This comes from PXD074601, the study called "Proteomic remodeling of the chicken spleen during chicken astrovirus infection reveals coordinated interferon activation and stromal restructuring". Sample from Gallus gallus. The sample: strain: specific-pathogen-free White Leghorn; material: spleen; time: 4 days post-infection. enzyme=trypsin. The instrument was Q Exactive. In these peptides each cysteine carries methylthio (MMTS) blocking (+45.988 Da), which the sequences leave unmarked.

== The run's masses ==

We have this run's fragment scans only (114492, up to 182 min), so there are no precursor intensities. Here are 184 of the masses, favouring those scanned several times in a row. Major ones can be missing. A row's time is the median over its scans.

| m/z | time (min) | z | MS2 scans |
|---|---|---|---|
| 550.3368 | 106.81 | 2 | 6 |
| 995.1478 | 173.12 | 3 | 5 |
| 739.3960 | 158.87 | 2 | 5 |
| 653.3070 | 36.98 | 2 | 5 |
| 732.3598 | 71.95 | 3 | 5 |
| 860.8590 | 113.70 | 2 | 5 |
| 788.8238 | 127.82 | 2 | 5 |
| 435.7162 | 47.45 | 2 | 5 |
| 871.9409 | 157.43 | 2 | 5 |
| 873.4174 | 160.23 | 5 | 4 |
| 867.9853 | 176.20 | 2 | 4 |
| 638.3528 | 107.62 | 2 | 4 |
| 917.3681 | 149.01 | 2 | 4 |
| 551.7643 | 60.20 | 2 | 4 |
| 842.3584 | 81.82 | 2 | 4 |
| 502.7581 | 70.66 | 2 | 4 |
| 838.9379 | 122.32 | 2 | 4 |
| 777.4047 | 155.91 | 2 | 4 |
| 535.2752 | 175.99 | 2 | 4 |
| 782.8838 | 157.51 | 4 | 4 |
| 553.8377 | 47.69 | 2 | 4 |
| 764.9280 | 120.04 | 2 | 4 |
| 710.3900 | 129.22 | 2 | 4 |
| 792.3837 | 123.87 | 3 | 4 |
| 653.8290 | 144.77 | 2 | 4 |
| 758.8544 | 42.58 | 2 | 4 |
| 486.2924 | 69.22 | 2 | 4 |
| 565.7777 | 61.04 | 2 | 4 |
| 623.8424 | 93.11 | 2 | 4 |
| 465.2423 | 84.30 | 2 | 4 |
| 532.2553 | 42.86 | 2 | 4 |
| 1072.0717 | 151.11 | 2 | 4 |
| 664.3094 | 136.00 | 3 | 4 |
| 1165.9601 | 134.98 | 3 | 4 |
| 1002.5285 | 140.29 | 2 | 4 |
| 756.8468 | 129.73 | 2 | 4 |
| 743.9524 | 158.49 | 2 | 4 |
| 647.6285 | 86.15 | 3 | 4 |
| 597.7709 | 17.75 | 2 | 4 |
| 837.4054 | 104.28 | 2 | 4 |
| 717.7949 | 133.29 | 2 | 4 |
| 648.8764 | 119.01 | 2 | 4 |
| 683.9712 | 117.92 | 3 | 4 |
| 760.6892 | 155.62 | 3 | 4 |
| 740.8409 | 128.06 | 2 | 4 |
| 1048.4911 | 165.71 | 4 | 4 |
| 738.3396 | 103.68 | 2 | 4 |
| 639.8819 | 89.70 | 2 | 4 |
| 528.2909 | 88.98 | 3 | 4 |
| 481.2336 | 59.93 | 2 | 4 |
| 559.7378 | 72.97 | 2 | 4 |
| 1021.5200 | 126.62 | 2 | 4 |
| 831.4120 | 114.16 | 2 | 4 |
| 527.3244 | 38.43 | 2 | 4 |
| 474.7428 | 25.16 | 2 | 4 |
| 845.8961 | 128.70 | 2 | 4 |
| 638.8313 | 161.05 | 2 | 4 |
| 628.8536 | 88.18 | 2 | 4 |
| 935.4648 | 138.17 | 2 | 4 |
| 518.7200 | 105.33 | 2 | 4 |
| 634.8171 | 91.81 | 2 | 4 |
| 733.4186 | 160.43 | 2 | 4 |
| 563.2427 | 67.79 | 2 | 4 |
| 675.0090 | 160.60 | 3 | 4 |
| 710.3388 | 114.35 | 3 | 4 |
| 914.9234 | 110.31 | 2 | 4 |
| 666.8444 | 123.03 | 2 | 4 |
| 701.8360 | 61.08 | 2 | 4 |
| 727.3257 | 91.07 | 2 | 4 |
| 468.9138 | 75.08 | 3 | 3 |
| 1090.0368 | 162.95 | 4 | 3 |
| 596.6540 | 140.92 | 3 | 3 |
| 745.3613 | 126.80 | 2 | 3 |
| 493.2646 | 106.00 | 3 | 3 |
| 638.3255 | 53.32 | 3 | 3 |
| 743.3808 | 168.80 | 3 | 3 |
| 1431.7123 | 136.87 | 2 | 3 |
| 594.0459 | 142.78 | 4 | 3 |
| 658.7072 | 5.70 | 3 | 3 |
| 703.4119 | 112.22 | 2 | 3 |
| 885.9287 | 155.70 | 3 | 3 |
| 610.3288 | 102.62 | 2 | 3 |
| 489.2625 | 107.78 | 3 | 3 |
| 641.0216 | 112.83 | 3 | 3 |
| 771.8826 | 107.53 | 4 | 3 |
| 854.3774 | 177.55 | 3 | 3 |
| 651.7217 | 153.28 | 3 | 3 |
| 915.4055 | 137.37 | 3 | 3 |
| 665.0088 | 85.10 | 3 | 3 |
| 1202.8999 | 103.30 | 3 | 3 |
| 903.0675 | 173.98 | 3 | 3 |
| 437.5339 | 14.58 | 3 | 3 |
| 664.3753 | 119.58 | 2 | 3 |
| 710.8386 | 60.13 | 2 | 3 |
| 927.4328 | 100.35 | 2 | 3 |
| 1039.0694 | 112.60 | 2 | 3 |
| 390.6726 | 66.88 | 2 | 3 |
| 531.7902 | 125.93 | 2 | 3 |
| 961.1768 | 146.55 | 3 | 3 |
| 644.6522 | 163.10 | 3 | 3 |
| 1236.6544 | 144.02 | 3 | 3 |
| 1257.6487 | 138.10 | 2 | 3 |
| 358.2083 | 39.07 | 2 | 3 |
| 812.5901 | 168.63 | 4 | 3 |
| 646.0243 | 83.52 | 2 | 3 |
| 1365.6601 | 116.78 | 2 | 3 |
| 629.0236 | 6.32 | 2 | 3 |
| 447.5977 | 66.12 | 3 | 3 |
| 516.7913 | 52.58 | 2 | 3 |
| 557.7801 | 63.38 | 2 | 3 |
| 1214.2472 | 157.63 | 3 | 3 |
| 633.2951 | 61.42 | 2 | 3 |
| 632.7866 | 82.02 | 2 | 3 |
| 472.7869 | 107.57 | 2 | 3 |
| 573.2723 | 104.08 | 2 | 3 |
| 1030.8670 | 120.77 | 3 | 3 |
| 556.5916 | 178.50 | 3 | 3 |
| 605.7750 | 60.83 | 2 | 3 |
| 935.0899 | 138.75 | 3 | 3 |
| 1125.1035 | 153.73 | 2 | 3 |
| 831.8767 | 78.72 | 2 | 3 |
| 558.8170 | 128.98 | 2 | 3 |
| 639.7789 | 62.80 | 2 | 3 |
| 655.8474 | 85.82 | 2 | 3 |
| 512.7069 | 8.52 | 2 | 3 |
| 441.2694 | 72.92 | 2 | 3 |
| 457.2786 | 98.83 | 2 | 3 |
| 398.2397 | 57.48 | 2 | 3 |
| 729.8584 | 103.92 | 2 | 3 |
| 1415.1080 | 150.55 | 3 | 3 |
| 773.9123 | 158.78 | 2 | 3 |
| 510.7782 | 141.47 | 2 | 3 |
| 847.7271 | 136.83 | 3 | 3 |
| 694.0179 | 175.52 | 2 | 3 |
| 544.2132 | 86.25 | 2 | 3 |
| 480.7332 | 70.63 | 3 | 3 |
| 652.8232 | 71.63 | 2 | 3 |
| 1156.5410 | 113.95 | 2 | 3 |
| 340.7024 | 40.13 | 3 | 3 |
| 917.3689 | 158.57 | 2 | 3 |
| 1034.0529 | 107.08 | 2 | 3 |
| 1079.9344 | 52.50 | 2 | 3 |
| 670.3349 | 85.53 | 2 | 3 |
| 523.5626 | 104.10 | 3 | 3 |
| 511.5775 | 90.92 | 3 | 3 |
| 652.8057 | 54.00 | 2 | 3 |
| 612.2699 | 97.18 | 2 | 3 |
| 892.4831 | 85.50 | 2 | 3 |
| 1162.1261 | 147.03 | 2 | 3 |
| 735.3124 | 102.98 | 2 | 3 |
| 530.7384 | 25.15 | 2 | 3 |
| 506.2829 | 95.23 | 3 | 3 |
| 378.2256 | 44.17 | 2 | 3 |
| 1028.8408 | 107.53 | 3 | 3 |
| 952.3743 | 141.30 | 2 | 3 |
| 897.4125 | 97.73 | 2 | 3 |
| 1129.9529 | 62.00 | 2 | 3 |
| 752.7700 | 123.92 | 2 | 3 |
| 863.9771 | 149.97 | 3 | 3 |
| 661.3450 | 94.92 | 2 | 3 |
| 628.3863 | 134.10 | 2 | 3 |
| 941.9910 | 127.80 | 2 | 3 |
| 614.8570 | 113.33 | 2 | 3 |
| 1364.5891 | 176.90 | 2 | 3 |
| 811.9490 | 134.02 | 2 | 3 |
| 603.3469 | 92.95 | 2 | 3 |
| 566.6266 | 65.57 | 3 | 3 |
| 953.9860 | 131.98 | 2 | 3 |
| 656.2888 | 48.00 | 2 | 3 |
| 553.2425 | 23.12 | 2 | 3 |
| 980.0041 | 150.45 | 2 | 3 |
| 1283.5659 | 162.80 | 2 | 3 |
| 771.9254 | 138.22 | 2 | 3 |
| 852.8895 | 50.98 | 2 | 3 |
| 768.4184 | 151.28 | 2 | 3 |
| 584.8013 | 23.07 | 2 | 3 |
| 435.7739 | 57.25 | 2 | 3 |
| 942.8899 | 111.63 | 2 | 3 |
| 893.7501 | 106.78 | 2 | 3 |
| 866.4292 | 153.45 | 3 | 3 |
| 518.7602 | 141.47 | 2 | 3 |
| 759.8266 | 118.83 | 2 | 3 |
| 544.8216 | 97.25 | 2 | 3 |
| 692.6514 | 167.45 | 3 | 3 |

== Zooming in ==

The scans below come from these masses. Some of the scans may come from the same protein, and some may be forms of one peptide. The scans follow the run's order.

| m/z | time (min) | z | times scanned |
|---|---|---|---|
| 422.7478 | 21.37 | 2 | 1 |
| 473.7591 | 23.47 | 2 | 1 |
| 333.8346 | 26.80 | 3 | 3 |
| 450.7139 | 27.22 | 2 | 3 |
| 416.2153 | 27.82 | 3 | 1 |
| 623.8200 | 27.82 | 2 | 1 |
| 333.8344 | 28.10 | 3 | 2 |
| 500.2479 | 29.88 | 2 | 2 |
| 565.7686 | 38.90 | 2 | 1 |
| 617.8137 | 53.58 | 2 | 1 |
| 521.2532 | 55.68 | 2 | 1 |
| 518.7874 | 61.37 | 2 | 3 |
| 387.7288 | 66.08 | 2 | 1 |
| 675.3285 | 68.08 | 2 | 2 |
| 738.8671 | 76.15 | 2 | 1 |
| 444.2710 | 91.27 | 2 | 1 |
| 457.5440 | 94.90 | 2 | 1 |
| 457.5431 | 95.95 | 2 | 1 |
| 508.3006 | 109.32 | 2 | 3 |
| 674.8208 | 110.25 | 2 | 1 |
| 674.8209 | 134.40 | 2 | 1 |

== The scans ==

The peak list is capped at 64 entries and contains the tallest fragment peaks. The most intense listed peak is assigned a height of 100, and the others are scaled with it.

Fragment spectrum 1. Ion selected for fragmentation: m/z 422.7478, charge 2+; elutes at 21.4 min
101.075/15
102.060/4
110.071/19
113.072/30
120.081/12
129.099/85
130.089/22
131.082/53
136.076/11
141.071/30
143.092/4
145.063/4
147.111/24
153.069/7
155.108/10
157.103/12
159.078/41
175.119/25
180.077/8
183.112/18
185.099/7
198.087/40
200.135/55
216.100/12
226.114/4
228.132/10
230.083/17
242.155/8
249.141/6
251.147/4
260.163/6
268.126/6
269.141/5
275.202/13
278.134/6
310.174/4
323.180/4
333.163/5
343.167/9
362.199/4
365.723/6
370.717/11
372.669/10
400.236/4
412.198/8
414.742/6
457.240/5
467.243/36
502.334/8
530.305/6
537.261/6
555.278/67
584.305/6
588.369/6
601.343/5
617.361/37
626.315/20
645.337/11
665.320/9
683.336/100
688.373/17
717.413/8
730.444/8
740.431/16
Assigned peaks: 617.361 [y5] | 147.111 [y1] | 130.089 [y1-NH3] | 228.132 [b2] | 343.167 [b3] | 502.334 [y4] | 730.444 [y6] | 365.723 [y6 2+]
Candidate: NLDNIKK
Assignment confidence: very low
Other contenders: -

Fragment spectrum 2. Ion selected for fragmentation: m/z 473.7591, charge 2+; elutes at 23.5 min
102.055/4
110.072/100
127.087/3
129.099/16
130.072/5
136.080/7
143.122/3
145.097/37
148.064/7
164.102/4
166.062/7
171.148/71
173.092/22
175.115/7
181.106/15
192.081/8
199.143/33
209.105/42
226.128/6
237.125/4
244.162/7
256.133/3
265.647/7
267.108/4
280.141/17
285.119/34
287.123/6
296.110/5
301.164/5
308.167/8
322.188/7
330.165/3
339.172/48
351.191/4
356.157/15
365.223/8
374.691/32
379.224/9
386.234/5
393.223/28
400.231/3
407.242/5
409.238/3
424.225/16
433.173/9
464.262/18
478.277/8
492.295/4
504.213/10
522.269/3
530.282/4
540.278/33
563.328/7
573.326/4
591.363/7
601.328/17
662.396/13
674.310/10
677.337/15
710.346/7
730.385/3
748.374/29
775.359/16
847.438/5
Assigned peaks: 110.072 [imm H] | 171.148 [a2] | 339.172 [y6 2+] | 209.105 [internal AH] | 285.119 [y2] | 540.278 [y5] | 199.143 [b2] | 374.691 [y7 2+] | 748.374 [y7] | 393.223 [internal AHAL] | 280.141 [internal AHA] | 424.225 [y8 2+] | 356.157 [y3] | 677.337 [y6] | 662.396 [b7] | 478.277 [b5] | 322.188 [internal HAL] | 591.363 [b6] | 407.242 [b4] | 847.438 [y8] | 102.055 [imm E] | 267.108 [y2-H2O] | 400.231 [b8 2+] | 522.269 [y5-H2O] | 330.165 [y6-H2O 2+]
Candidate: VVAHALAHE
Assignment confidence: high
Other contenders: -

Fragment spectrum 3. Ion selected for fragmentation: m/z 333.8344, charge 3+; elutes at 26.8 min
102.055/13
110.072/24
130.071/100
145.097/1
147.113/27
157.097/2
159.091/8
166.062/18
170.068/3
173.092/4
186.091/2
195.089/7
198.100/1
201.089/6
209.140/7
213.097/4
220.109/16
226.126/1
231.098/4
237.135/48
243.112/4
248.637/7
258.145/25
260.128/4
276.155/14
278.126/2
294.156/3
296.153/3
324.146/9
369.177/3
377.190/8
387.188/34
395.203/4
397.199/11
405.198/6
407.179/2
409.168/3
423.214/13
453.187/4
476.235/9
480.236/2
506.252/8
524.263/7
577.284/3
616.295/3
Assigned peaks: 237.135 [b2] | 387.188 [y3-H2O] | 147.113 [y1] | 258.145 [y2-H2O] | 110.072 [imm H] | 276.155 [y2] | 102.055 [imm E] | 423.214 [b3] | 324.146 [internal HW] | 476.235 [y4] | 159.091 [imm W] | 506.252 [b4-H2O] | 209.140 [a2] | 524.263 [b4] | 405.198 [y3] | 201.089 [internal AE] | 173.092 [internal TA] | 296.153 [internal HW-CO] | 577.284 [y5] | 145.097 [internal TA-CO]
Candidate: VHWTAEEK
Assignment confidence: high
Other contenders: -

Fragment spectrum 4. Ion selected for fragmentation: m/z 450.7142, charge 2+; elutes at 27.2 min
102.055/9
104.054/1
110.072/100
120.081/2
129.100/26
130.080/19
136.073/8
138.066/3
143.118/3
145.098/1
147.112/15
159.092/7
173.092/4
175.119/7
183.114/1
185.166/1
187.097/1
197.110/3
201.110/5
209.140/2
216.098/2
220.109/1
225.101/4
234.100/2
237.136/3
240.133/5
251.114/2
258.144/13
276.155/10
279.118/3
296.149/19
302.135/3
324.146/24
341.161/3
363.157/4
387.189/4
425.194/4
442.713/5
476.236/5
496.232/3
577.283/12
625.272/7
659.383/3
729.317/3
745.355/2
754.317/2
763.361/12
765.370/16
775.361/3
Against scan 3, the neutral mass is about 99.07 Da lighter. The peaks in common include scan 3's y1, y2, y4 and y5. Shifted by that mass: scan 3's b3 to 324.146 (b2 here), b4 to 425.194 (b3 here).
Assigned peaks: 110.072 [imm H] | 324.146 [b2] | 296.149 [a2] | 147.112 [y1] | 258.144 [y2-H2O] | 763.361 [y6] | 577.283 [y5] | 276.155 [y2] | 102.055 [imm E] | 159.092 [imm W] | 625.272 [b5] | 476.236 [y4] | 387.189 [y3-H2O] | 173.092 [internal TA] | 425.194 [b3] | 496.232 [b4] | 302.135 [internal TAE] | 754.317 [b6] | 745.355 [y6-H2O] | 145.098 [internal TA-CO]
Candidate: HWTAEEK
Assignment confidence: high
Other contenders: -

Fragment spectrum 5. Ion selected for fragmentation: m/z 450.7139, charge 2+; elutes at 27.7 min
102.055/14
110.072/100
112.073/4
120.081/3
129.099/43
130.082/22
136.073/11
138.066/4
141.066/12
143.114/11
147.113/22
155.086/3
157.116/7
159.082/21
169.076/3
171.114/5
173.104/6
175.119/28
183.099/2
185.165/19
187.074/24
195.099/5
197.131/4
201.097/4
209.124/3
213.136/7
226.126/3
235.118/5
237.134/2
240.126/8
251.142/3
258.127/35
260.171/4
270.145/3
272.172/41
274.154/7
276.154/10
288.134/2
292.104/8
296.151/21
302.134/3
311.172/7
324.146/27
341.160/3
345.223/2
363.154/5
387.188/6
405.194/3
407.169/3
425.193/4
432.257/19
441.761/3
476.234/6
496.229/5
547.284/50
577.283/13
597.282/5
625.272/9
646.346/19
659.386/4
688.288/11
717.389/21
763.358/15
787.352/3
Same precursor as scan 4. Shared peaks include that scan's b3, b4, b5, y1, y2, y4, y5 and y6.
Assigned peaks: 110.072 [imm H] | 324.146 [b2] | 147.113 [y1] | 296.151 [a2] | 763.358 [y6] | 102.055 [imm E] | 577.283 [y5] | 276.154 [y2] | 625.272 [b5] | 476.234 [y4] | 387.188 [y3-H2O] | 496.229 [b4] | 425.193 [b3] | 405.194 [y3] | 302.134 [internal TAE]
Candidate: HWTAEEK
Assignment confidence: high
Other contenders: -

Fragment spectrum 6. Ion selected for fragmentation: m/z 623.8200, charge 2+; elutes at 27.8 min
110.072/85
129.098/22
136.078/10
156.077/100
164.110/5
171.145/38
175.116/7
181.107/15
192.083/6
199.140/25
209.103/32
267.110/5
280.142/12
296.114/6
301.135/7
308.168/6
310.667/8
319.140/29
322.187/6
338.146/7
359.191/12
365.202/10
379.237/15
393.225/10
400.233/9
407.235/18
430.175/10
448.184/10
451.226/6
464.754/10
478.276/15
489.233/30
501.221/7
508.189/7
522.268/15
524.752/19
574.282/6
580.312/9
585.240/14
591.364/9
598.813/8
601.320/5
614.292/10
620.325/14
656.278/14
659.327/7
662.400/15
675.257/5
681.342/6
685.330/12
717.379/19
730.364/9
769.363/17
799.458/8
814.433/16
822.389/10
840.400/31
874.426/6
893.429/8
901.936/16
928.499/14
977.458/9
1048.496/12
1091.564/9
Relative to scan 2, the neutral mass is about 300.12 Da heavier. Recurring here: that scan's b5, b6, b7 and b8 2+. Moved by the same mass, divided by the ion's charge: that scan's y2 to 585.240 (y4 here), y3 to 656.278 (y5 here), y5 to 840.400 (y7 here), y6 to 977.458 (y8 here), y6 2+ to 489.233 (y8 2+ here).
Assigned peaks: 156.077 [y1] | 110.072 [imm H] | 209.103 [internal AH] | 840.400 [y7] | 489.233 [y8 2+] | 319.140 [y2] | 524.752 [y9 2+] | 769.363 [y6] | 181.107 [internal AH-CO] | 478.276 [b5] | 662.400 [b7] | 585.240 [y4] | 928.499 [b9] | 656.278 [y5] | 1048.496 [y9] | 280.142 [internal AHA] | 393.225 [internal AHAL] | 822.389 [y7-H2O] | 430.175 [y3-H2O] | 448.184 [y3] | 136.078 [imm Y] | 464.754 [b9 2+] | 591.364 [b6] | 977.458 [y8] | 400.233 [b8 2+] | 1091.564 [b10] | 799.458 [b8] | 338.146 [internal AHE] | 574.282 [y10 2+] | 322.187 [internal HAL] | 267.110 [internal HE]
Candidate: VVAHALAHEYH
Assignment confidence: high
Other contenders: -

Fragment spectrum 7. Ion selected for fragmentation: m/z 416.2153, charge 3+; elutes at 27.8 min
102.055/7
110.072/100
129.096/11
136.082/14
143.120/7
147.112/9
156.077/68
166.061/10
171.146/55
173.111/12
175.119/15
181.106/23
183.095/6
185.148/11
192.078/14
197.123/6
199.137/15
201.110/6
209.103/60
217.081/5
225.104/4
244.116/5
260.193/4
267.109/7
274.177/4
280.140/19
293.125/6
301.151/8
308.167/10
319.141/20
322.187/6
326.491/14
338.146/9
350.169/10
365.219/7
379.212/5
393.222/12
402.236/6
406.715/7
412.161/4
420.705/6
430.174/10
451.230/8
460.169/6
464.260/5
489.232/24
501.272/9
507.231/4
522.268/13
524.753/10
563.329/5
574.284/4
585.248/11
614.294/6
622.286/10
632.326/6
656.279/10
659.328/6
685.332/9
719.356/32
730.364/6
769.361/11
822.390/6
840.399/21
The same neutral mass as scan 6, in a different charge state and at about the same time. The peaks in common include that scan's y2, y4, y5, y6, y7, y8 2+, y9 2+ and y10 2+.
Assigned peaks: 110.072 [imm H] | 156.077 [y1] | 209.103 [internal AH] | 171.146 [a2] | 489.232 [y8 2+] | 840.399 [y7] | 319.141 [y2] | 280.140 [internal AHA] | 326.491 [y8 3+] | 393.222 [internal AHAL] | 769.361 [y6] | 585.248 [y4] | 656.279 [y5] | 524.753 [y9 2+] | 430.174 [y3-H2O] | 350.169 [y9 3+] | 338.146 [internal AHE] | 451.230 [internal LAHE] | 102.055 [imm E] | 267.109 [internal HE] | 420.705 [y7 2+] | 822.390 [y7-H2O] | 322.187 [internal HAL] | 293.125 [y4 2+] | 379.212 [internal VAHA] | 574.284 [y10 2+]
Candidate: VVAHALAHEYH
Assignment confidence: high
Other contenders: -

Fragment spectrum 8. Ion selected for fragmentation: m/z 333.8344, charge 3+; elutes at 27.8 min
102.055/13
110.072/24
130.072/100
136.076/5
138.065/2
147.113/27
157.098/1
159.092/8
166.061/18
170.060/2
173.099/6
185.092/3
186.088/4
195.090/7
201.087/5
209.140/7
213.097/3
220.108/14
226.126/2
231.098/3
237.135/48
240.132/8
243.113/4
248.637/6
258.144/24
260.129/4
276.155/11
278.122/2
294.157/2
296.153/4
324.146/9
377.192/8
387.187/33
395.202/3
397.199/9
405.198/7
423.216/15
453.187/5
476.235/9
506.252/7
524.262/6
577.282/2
The same precursor as scan 3. Recurring here: that scan's b2, b3, b4, y1, y2, y3, y4 and y5.
Assigned peaks: 237.135 [b2] | 387.187 [y3-H2O] | 147.113 [y1] | 110.072 [imm H] | 258.144 [y2-H2O] | 423.216 [b3] | 102.055 [imm E] | 276.155 [y2] | 324.146 [internal HW] | 476.235 [y4] | 159.092 [imm W] | 209.140 [a2] | 405.198 [y3] | 506.252 [b4-H2O] | 524.262 [b4] | 201.087 [internal AE] | 296.153 [internal HW-CO] | 577.282 [y5]
Candidate: VHWTAEEK
Assignment confidence: high
Other contenders: -

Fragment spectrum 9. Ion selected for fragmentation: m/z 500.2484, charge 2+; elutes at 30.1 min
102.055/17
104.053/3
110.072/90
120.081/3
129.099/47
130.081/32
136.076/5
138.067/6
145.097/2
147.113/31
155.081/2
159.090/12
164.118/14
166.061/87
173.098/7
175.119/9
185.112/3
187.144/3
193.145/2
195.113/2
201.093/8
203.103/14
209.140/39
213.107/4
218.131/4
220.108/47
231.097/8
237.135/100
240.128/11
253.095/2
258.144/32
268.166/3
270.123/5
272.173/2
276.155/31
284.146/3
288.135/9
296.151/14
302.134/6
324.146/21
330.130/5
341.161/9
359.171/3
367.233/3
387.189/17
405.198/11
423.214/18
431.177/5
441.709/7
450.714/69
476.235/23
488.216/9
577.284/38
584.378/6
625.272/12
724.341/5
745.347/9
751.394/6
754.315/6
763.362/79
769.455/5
The same neutral mass as scan 3, in a different charge state, but 3 min later. Shared peaks include that scan's b2, b3, y1, y2, y3, y4 and y5.
Assigned peaks: 237.135 [b2] | 110.072 [imm H] | 763.362 [y6] | 450.714 [y7 2+] | 209.140 [a2] | 577.284 [y5] | 258.144 [y2-H2O] | 147.113 [y1] | 276.155 [y2] | 476.235 [y4] | 324.146 [internal HW] | 423.214 [b3] | 387.189 [y3-H2O] | 102.055 [imm E] | 296.151 [internal HW-CO] | 159.090 [imm W] | 405.198 [y3] | 341.161 [internal WTA-H2O] | 488.216 [internal WTAE] | 745.347 [y6-H2O] | 288.135 [internal WT] | 441.709 [y7-H2O 2+] | 302.134 [internal TAE] | 724.341 [b6] | 431.177 [internal TAEE] | 270.123 [internal WT-H2O] | 330.130 [internal AEE] | 359.171 [internal WTA]
Candidate: VHWTAEEK
Assignment confidence: high
Other contenders: -

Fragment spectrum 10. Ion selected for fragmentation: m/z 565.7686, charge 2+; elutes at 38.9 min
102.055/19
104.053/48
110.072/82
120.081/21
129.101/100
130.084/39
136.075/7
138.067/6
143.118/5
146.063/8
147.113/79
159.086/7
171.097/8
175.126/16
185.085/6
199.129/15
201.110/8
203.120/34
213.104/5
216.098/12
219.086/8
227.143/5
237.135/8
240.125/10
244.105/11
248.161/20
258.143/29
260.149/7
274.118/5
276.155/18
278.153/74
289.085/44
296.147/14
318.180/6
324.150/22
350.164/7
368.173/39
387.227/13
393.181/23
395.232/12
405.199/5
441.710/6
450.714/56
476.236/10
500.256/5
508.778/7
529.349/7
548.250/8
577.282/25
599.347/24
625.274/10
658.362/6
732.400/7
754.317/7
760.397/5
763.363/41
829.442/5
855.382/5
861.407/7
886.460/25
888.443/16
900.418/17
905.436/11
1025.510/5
Against scan 9, this peptide measures about 131.04 Da heavier. Recurring here: scan 9's y1, y2, y3, y4, y5, y6 and y7 2+. Moved by the same mass: that scan's b2 to 368.173 (b3 here), b6 to 855.382 (b7 here).
Assigned peaks: 129.101 [y1-H2O] | 110.072 [imm H] | 147.113 [y1] | 450.714 [y7 2+] | 104.053 [imm M] | 763.363 [y6] | 368.173 [b3] | 130.084 [y1-NH3] | 203.120 [a2] | 258.143 [y2-H2O] | 577.282 [y5] | 102.055 [imm E] | 276.155 [y2] | 900.418 [y7] | 476.236 [y4] | 237.135 [internal VH] | 350.164 [b3-H2O] | 441.710 [y7-H2O 2+] | 213.104 [b2-H2O] | 855.382 [b7] | 405.199 [y3]
Candidate: MVHWTAEEK
Assignment confidence: high
Other contenders: -

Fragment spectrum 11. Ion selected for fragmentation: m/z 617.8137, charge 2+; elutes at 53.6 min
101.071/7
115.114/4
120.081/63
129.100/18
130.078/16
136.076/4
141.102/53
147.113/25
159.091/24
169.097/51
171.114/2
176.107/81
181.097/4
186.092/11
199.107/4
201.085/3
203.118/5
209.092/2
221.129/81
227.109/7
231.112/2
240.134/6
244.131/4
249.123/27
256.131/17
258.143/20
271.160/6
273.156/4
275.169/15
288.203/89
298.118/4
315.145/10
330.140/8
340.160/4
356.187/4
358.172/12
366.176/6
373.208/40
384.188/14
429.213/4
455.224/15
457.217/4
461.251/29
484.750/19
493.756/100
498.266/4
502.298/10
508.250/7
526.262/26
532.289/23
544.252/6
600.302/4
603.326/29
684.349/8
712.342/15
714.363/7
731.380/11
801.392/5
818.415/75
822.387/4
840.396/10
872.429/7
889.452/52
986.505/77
Assigned peaks: 493.756 [y9 2+] | 221.129 [a2] | 986.505 [y9] | 818.415 [y7] | 120.081 [imm F] | 141.102 [internal PA-CO] | 889.452 [y8] | 169.097 [internal PA] | 461.251 [y3] | 603.326 [y5] | 249.123 [b2] | 526.262 [internal PASQAA] | 147.113 [y1] | 159.091 [imm W] | 532.289 [y4] | 258.143 [y2-NH3] | 484.750 [y9-H2O 2+] | 256.131 [internal PAS] | 275.169 [y2] | 455.224 [internal PASQA] | 384.188 [internal PASQ] | 358.172 [internal ASQA] | 731.380 [y6] | 315.145 [internal WQ] | 101.071 [imm Q] | 714.363 [y6-NH3] | 872.429 [y8-NH3] | 801.392 [y7-NH3] | 199.107 [internal TP] | 181.097 [internal TP-H2O] | 457.217 [internal QAAW] | 171.114 [internal TP-CO] | 231.112 [b2-H2O]
Candidate: FTPASQAAWQK
Assignment confidence: high
Other contenders: -

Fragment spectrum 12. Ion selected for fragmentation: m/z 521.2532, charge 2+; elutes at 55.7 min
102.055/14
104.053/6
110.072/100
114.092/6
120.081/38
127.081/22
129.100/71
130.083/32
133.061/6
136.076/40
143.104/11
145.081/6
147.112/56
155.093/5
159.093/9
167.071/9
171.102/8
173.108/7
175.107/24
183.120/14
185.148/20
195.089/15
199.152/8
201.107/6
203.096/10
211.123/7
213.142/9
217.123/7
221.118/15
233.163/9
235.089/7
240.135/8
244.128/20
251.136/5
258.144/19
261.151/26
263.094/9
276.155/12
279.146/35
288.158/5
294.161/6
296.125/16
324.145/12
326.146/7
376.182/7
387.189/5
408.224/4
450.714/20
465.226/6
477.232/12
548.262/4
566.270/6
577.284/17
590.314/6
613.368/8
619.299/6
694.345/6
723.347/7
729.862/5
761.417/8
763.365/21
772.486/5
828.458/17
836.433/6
Against scan 9, the neutral mass is about 42.01 Da heavier. The peaks in common include that scan's y1, y2, y5, y6 and y7 2+. Moved by the same mass: that scan's b2 to 279.146, b3 to 465.226.
Assigned peaks: 110.072 [imm H] | 147.112 [y1] | 279.146 [b2] | 763.365 [y6] | 450.714 [y7 2+] | 258.144 [y2-H2O] | 577.284 [y5] | 102.055 [imm E] | 276.155 [y2] | 159.093 [imm W] | 619.299 [b5-H2O] | 465.226 [b3] | 566.270 [b4] | 114.092 [a1] | 387.189 [y3-H2O] | 548.262 [b4-H2O]
Candidate: [Acetyl]-VHWTAEEK
Assignment confidence: high
Other contenders: -

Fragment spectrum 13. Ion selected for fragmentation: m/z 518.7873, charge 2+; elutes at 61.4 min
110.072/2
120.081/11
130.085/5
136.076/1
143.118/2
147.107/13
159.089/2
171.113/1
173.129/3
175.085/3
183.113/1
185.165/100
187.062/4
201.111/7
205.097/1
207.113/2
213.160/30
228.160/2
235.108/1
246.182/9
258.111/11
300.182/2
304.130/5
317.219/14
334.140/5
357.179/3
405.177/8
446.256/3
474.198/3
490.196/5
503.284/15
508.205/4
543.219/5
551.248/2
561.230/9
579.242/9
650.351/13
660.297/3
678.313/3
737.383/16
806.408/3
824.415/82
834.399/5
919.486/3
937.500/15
Assigned peaks: 185.165 [a2] | 824.415 [y8] | 213.160 [b2] | 737.383 [y7] | 937.500 [y9] | 503.284 [y5] | 317.219 [y3] | 650.351 [y6] | 120.081 [imm F] | 246.182 [y2] | 405.177 [internal FGEA] | 334.140 [internal FGE] | 130.085 [y1-NH3] | 806.408 [y8-H2O] | 357.179 [internal GEAV] | 919.486 [y9-H2O] | 143.118 [internal AV-CO] | 207.113 [internal SF-CO] | 205.097 [internal FG] | 235.108 [internal SF] | 171.113 [internal AV]
Candidate: VLSSFGEAVK
Assignment confidence: high
Other contenders: -

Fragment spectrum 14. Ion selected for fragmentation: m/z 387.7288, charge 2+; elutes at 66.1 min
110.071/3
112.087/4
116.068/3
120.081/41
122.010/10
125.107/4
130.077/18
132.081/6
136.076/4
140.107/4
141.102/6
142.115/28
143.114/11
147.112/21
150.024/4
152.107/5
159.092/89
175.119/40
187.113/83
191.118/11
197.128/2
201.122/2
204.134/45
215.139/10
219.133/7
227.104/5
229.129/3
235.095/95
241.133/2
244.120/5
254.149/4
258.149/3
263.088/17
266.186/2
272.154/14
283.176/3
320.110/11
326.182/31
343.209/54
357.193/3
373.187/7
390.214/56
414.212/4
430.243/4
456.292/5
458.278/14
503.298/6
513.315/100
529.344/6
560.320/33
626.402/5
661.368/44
Assigned peaks: 159.092 [imm W] | 390.214 [y3] | 204.134 [y2] | 661.368 [y6] | 560.320 [y5] | 147.112 [y1] | 215.139 [b2] | 373.187 [y3-NH3] | 503.298 [y4] | 254.149 [b3-H2O] | 414.212 [internal GLWG] | 357.193 [internal GLW] | 197.128 [b2-H2O]
Candidate: ITGLWGK
Assignment confidence: high
Other contenders: -

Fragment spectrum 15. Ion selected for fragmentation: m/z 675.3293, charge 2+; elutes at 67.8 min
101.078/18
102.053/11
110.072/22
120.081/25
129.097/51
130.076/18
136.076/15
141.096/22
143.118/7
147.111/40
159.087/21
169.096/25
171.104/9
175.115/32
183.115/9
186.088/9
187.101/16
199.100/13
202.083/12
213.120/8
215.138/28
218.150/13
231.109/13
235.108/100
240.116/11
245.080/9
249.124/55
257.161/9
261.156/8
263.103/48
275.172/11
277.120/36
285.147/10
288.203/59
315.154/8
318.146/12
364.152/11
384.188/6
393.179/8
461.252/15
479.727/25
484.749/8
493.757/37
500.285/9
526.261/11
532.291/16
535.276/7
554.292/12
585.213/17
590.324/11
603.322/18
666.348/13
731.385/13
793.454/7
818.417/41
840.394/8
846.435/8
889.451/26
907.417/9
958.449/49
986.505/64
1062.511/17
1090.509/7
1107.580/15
Compared with scan 11, this peptide measures about 115.03 Da heavier. Shared peaks include that scan's y3, y4, y5, y6, y7, y8, y9 and y9 2+. Shifted by that mass: that scan's b2 to 364.152 (b3 here).
Assigned peaks: 235.108 [a2] | 986.505 [y9] | 263.103 [b2] | 818.417 [y7] | 147.111 [y1] | 493.757 [y9 2+] | 889.451 [y8] | 120.081 [imm F] | 603.322 [y5] | 532.291 [y4] | 461.252 [y3] | 731.385 [y6] | 275.172 [y2] | 364.152 [b3] | 526.261 [internal PASQAA] | 257.161 [y2-H2O] | 484.749 [y9-H2O 2+] | 535.276 [y10-H2O 2+] | 384.188 [internal PASQ]
Candidate: DFTPASQAAWQK
Assignment confidence: high
Other contenders: -

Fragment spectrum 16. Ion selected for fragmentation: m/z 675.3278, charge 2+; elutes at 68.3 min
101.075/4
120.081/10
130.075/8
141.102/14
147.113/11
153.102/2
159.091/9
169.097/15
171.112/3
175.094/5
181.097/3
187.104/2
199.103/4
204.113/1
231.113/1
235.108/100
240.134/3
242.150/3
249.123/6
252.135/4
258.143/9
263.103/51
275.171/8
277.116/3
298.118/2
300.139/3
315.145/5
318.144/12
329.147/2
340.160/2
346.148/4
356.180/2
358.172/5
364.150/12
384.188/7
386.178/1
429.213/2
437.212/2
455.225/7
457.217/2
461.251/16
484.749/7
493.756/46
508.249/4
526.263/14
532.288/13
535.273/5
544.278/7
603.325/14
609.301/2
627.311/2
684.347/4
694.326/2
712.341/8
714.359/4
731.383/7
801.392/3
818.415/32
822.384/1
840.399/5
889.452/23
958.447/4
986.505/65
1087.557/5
Same precursor as scan 15. Shared peaks include scan 15's y3, y4, y5, y6, y7, y8, y9 and y9 2+.
Assigned peaks: 235.108 [a2] | 986.505 [y9] | 263.103 [b2] | 493.756 [y9 2+] | 818.415 [y7] | 889.452 [y8] | 461.251 [y3] | 169.097 [internal PA] | 603.325 [y5] | 141.102 [internal PA-CO] | 526.263 [internal PASQAA] | 532.288 [y4] | 364.150 [b3] | 147.113 [y1] | 120.081 [imm F] | 258.143 [y2-NH3] | 159.091 [imm W] | 275.171 [y2] | 484.749 [y9-H2O 2+] | 544.278 [y10 2+] | 455.225 [internal PASQA] | 384.188 [internal PASQ] | 731.383 [y6] | 249.123 [internal FT] | 358.172 [internal ASQA] | 1087.557 [y10] | 535.273 [y10-H2O 2+] | 315.145 [internal WQ] | 714.359 [y6-NH3] | 801.392 [y7-NH3] | 457.217 [internal QAAW] | 609.301 [y11-NH3 2+] | 231.113 [internal FT-H2O]
Candidate: DFTPASQAAWQK
Assignment confidence: high
Other contenders: -

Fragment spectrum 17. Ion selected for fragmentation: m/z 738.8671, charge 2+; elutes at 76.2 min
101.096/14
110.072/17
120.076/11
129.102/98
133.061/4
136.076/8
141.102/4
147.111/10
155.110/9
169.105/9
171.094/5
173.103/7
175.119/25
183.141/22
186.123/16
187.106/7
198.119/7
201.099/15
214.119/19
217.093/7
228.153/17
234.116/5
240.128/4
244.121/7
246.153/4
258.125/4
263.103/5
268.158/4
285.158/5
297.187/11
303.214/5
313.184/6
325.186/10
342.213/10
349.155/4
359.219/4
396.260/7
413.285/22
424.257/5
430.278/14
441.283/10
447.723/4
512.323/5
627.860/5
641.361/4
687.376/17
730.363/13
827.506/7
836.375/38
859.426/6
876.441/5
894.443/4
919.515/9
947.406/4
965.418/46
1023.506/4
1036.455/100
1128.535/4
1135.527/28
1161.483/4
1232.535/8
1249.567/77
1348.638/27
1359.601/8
Assigned peaks: 1036.455 [y10] | 1249.567 [y12] | 965.418 [y9] | 836.375 [y8] | 1135.527 [y11] | 1348.638 [y13] | 175.119 [y1] | 413.285 [a4] | 214.119 [internal VN] | 687.376 [y7] | 186.123 [internal VN-CO] | 430.278 [y4] | 441.283 [b4] | 325.186 [b3-NH3] | 342.213 [b3] | 1232.535 [y12-NH3] | 285.158 [internal NVA] | 424.257 [b4-NH3] | 512.323 [b5] | 641.361 [b6] | 246.153 [y2] | 947.406 [y9-H2O]
Candidate: KVNVAECGAEALAR
Assignment confidence: high
Other contenders: -

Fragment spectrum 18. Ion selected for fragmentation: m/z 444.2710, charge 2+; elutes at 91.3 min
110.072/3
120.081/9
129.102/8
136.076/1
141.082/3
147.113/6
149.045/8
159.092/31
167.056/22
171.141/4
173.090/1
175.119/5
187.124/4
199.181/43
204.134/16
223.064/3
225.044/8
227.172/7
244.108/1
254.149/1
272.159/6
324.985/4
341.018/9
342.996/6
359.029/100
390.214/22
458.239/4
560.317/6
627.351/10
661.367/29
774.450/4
Compared with scan 14, the neutral mass is about 113.08 Da heavier. Shared peaks include that scan's y1, y2, y3, y5 and y6.
Assigned peaks: 199.181 [a2] | 159.092 [imm W] | 661.367 [y6] | 390.214 [y3] | 204.134 [y2] | 129.102 [y1-H2O] | 272.159 [internal ITG] | 560.317 [y5] | 147.113 [y1] | 774.450 [y7] | 458.239 [internal TGLW] | 254.149 [internal ITG-H2O] | 244.108 [internal WG]
Candidate: LITGLWGK
Assignment confidence: high
Other contenders: -

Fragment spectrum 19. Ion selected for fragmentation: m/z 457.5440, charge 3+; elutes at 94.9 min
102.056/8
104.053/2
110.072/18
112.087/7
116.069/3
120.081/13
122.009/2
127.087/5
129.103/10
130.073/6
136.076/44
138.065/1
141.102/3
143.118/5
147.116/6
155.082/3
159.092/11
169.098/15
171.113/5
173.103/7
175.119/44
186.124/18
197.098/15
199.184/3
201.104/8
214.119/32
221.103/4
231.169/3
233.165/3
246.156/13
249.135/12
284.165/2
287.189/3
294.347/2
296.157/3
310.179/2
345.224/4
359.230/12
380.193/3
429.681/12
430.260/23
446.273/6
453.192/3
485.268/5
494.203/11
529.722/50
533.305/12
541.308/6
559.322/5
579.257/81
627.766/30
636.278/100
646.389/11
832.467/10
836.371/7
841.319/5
Against scan 17, this peptide measures about 106.11 Da lighter. The peaks in common include scan 17's y1, y2 and y8.
Assigned peaks: 636.278 [y12 2+] | 579.257 [y11 2+] | 529.722 [y10 2+] | 175.119 [y1] | 214.119 [b2] | 627.766 [y12-NH3 2+] | 186.124 [a2] | 246.156 [y2] | 494.203 [y9 2+] | 102.056 [imm E] | 836.371 [y8] | 112.087 [imm R-NH3] | 541.308 [y5-H2O] | 143.118 [internal VA-CO] | 559.322 [y5] | 171.113 [internal VA] | 296.157 [b3-NH3]
Candidate: VNVAECGAEALAR and a sodium ion in place of a proton (+21.982 Da), position not fixed by the fragments
Assignment confidence: fairly high
Other contenders: -

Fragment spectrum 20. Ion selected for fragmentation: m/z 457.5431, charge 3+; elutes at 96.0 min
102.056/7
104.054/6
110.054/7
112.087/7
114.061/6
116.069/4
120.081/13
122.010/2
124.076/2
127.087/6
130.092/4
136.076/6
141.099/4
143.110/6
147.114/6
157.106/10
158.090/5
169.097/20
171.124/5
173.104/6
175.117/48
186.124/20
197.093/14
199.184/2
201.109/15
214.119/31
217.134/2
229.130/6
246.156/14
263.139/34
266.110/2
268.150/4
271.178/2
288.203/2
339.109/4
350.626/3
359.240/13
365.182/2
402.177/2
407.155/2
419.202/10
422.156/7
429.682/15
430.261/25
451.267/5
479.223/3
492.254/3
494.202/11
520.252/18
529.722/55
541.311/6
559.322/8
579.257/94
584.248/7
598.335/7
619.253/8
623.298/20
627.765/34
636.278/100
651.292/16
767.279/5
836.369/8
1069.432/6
Same precursor as scan 19. Shared peaks include scan 19's y1, y2, y5, y8, y9 2+, y10 2+, y11 2+ and y12 2+.
Assigned peaks: 636.278 [y12 2+] | 579.257 [y11 2+] | 529.722 [y10 2+] | 175.117 [y1] | 627.765 [y12-NH3 2+] | 214.119 [b2] | 186.124 [a2] | 246.156 [y2] | 197.093 [b2-NH3] | 359.240 [y3] | 494.202 [y9 2+] | 559.322 [y5] | 836.369 [y8] | 102.056 [imm E] | 112.087 [imm R-NH3] | 541.311 [y5-H2O] | 229.130 [y2-NH3] | 158.090 [y1-NH3]
Candidate: VNVAECGAEALAR, carrying a sodium ion in place of a proton (+21.982 Da) at an undetermined site
Assignment confidence: fairly high
Other contenders: -

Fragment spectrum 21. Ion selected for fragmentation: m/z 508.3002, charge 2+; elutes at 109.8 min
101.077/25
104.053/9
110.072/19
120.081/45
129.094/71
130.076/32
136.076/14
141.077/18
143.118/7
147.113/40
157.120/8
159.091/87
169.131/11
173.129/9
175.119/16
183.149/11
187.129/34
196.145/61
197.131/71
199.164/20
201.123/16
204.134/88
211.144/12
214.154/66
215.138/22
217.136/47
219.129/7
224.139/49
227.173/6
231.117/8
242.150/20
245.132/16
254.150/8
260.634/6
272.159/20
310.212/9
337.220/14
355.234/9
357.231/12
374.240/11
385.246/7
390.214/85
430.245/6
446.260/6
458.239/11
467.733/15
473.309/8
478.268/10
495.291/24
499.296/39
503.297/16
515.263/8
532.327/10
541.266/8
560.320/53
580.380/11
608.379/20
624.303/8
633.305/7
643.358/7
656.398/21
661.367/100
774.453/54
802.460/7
Compared with scan 18, this peptide measures about 128.06 Da heavier. Recurring here: that scan's y1, y2, y3, y5, y6 and y7.
Assigned peaks: 661.367 [y6] | 204.134 [y2] | 159.091 [imm W] | 390.214 [y3] | 197.131 [internal IT-H2O] | 214.154 [a2] | 774.453 [y7] | 560.320 [y5] | 224.139 [b2-H2O] | 147.113 [y1] | 499.296 [precursor-H2O 2+] | 495.291 [b5-H2O] | 215.138 [internal IT] | 608.379 [b6-H2O] | 272.159 [internal ITG] | 242.150 [b2] | 503.297 [y4] | 337.220 [b3-H2O] | 458.239 [internal TGLW] | 355.234 [b3] | 254.150 [internal ITG-H2O] | 643.358 [y6-H2O] | 385.246 [internal LITG]
Candidate: QLITGLWGK
Assignment confidence: high
Other contenders: -

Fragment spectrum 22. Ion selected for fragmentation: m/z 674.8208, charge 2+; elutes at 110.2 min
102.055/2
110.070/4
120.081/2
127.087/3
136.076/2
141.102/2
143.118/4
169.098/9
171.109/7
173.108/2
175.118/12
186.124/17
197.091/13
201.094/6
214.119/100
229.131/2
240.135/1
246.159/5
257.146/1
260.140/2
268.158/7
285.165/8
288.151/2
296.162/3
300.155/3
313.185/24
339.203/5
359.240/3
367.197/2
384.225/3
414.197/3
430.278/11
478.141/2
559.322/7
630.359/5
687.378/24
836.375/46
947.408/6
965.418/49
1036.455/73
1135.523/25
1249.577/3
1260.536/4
Against scan 20, the neutral mass is about 21.98 Da lighter. The peaks in common include that scan's b2, y1, y2, y3, y5 and y8.
Assigned peaks: 214.119 [b2] | 1036.455 [y10] | 965.418 [y9] | 836.375 [y8] | 1135.523 [y11] | 313.185 [b3] | 687.378 [y7] | 186.124 [a2] | 197.091 [b2-NH3] | 175.118 [y1] | 430.278 [y4] | 559.322 [y5] | 947.408 [y9-H2O] | 246.159 [y2] | 630.359 [y6] | 300.155 [internal VAE] | 414.197 [internal NVAE] | 1249.577 [y12] | 384.225 [b4] | 359.240 [y3] | 296.162 [b3-NH3] | 367.197 [b4-NH3] | 229.131 [y2-NH3] | 102.055 [imm E]
Candidate: VNVAECGAEALAR
Assignment confidence: high
Other contenders: -

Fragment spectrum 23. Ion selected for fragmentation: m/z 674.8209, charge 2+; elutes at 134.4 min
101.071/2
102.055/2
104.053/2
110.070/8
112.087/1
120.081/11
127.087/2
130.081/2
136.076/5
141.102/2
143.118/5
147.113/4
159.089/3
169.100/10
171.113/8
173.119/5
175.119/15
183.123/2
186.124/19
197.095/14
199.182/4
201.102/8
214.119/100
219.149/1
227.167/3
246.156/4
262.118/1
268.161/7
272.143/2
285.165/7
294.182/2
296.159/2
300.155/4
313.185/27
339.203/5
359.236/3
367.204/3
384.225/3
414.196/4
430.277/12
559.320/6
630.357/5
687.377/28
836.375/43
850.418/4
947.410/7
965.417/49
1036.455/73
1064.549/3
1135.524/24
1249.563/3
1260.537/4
The same precursor as scan 22, but 24 min later. Recurring here: that scan's y5, y6, y7, y8, y9, y10, y11 and y12.
Assigned peaks: 214.119 [b2] | 1036.455 [y10] | 965.417 [y9] | 836.375 [y8] | 687.377 [y7] | 313.185 [b3] | 1135.524 [y11] | 186.124 [a2] | 175.119 [y1] | 430.277 [y4] | 171.113 [internal VA] | 947.410 [y9-H2O] | 559.320 [y5] | 143.118 [internal VA-CO] | 630.357 [y6] | 246.156 [y2] | 300.155 [internal VAE] | 414.196 [internal NVAE] | 384.225 [b4] | 1249.563 [y12] | 359.236 [y3] | 102.055 [imm E] | 296.159 [b3-NH3] | 112.087 [imm R-NH3]
Candidate: VNVAECGAEALAR
Assignment confidence: high
Other contenders: -

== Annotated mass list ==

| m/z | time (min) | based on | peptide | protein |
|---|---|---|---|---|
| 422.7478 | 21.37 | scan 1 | NLDNIKK (only a guess) | a variant or close relative of HBB, if the peptide is right |
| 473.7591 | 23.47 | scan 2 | VVAHALAHE | a variant or close relative of HBB |
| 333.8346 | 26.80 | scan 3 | VHWTAEEK | HBB (or a close relative) |
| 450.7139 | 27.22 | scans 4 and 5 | HWTAEEK | HBB (or a close relative) |
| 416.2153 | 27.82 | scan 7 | VVAHALAHEYH | a variant or close relative of HBB |
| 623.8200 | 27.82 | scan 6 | VVAHALAHEYH | a variant or close relative of HBB |
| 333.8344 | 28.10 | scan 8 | VHWTAEEK | HBB (or a close relative) |
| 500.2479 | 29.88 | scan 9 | VHWTAEEK | HBB (or a close relative) |
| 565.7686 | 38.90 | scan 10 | MVHWTAEEK | HBB (or a close relative) |
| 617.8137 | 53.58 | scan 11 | FTPASQAAWQK | a variant or close relative of HBB |
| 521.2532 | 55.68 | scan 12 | [Acetyl]-VHWTAEEK | HBB (or a close relative) |
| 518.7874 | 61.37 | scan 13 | VLSSFGEAVK | a variant or close relative of HBB |
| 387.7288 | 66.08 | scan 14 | ITGLWGK | HBB (or a close relative) |
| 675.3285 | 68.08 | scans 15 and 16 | DFTPASQAAWQK | a variant or close relative of HBB |
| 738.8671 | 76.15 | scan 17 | KVNVAECGAEALAR | HBB (or a close relative) |
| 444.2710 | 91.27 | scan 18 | LITGLWGK | HBB (or a close relative) |
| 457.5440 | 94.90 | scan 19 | VNVAECGAEALAR and a sodium ion in place of a proton (+21.982 Da), position not fixed by the fragments | HBB (or a close relative) |
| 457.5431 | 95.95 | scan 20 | VNVAECGAEALAR + a sodium ion in place of a proton (+21.982 Da) (site open) | HBB (or a close relative) |
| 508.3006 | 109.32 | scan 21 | QLITGLWGK | HBB (or a close relative) |
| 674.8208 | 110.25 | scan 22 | VNVAECGAEALAR | HBB (or a close relative) |
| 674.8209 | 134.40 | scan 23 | VNVAECGAEALAR | HBB (or a close relative) |

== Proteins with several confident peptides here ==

- Scans 2, 3, 4, 5, 6, 7, 8, 9, 10, 11, 12, 13, 14, 15, 16, 17, 18, 19, 20, 21, 22 and 23: 13 peptides of Hemoglobin subunit beta (HBB, P02112) or of its close relatives. Scan 1 may belong here too.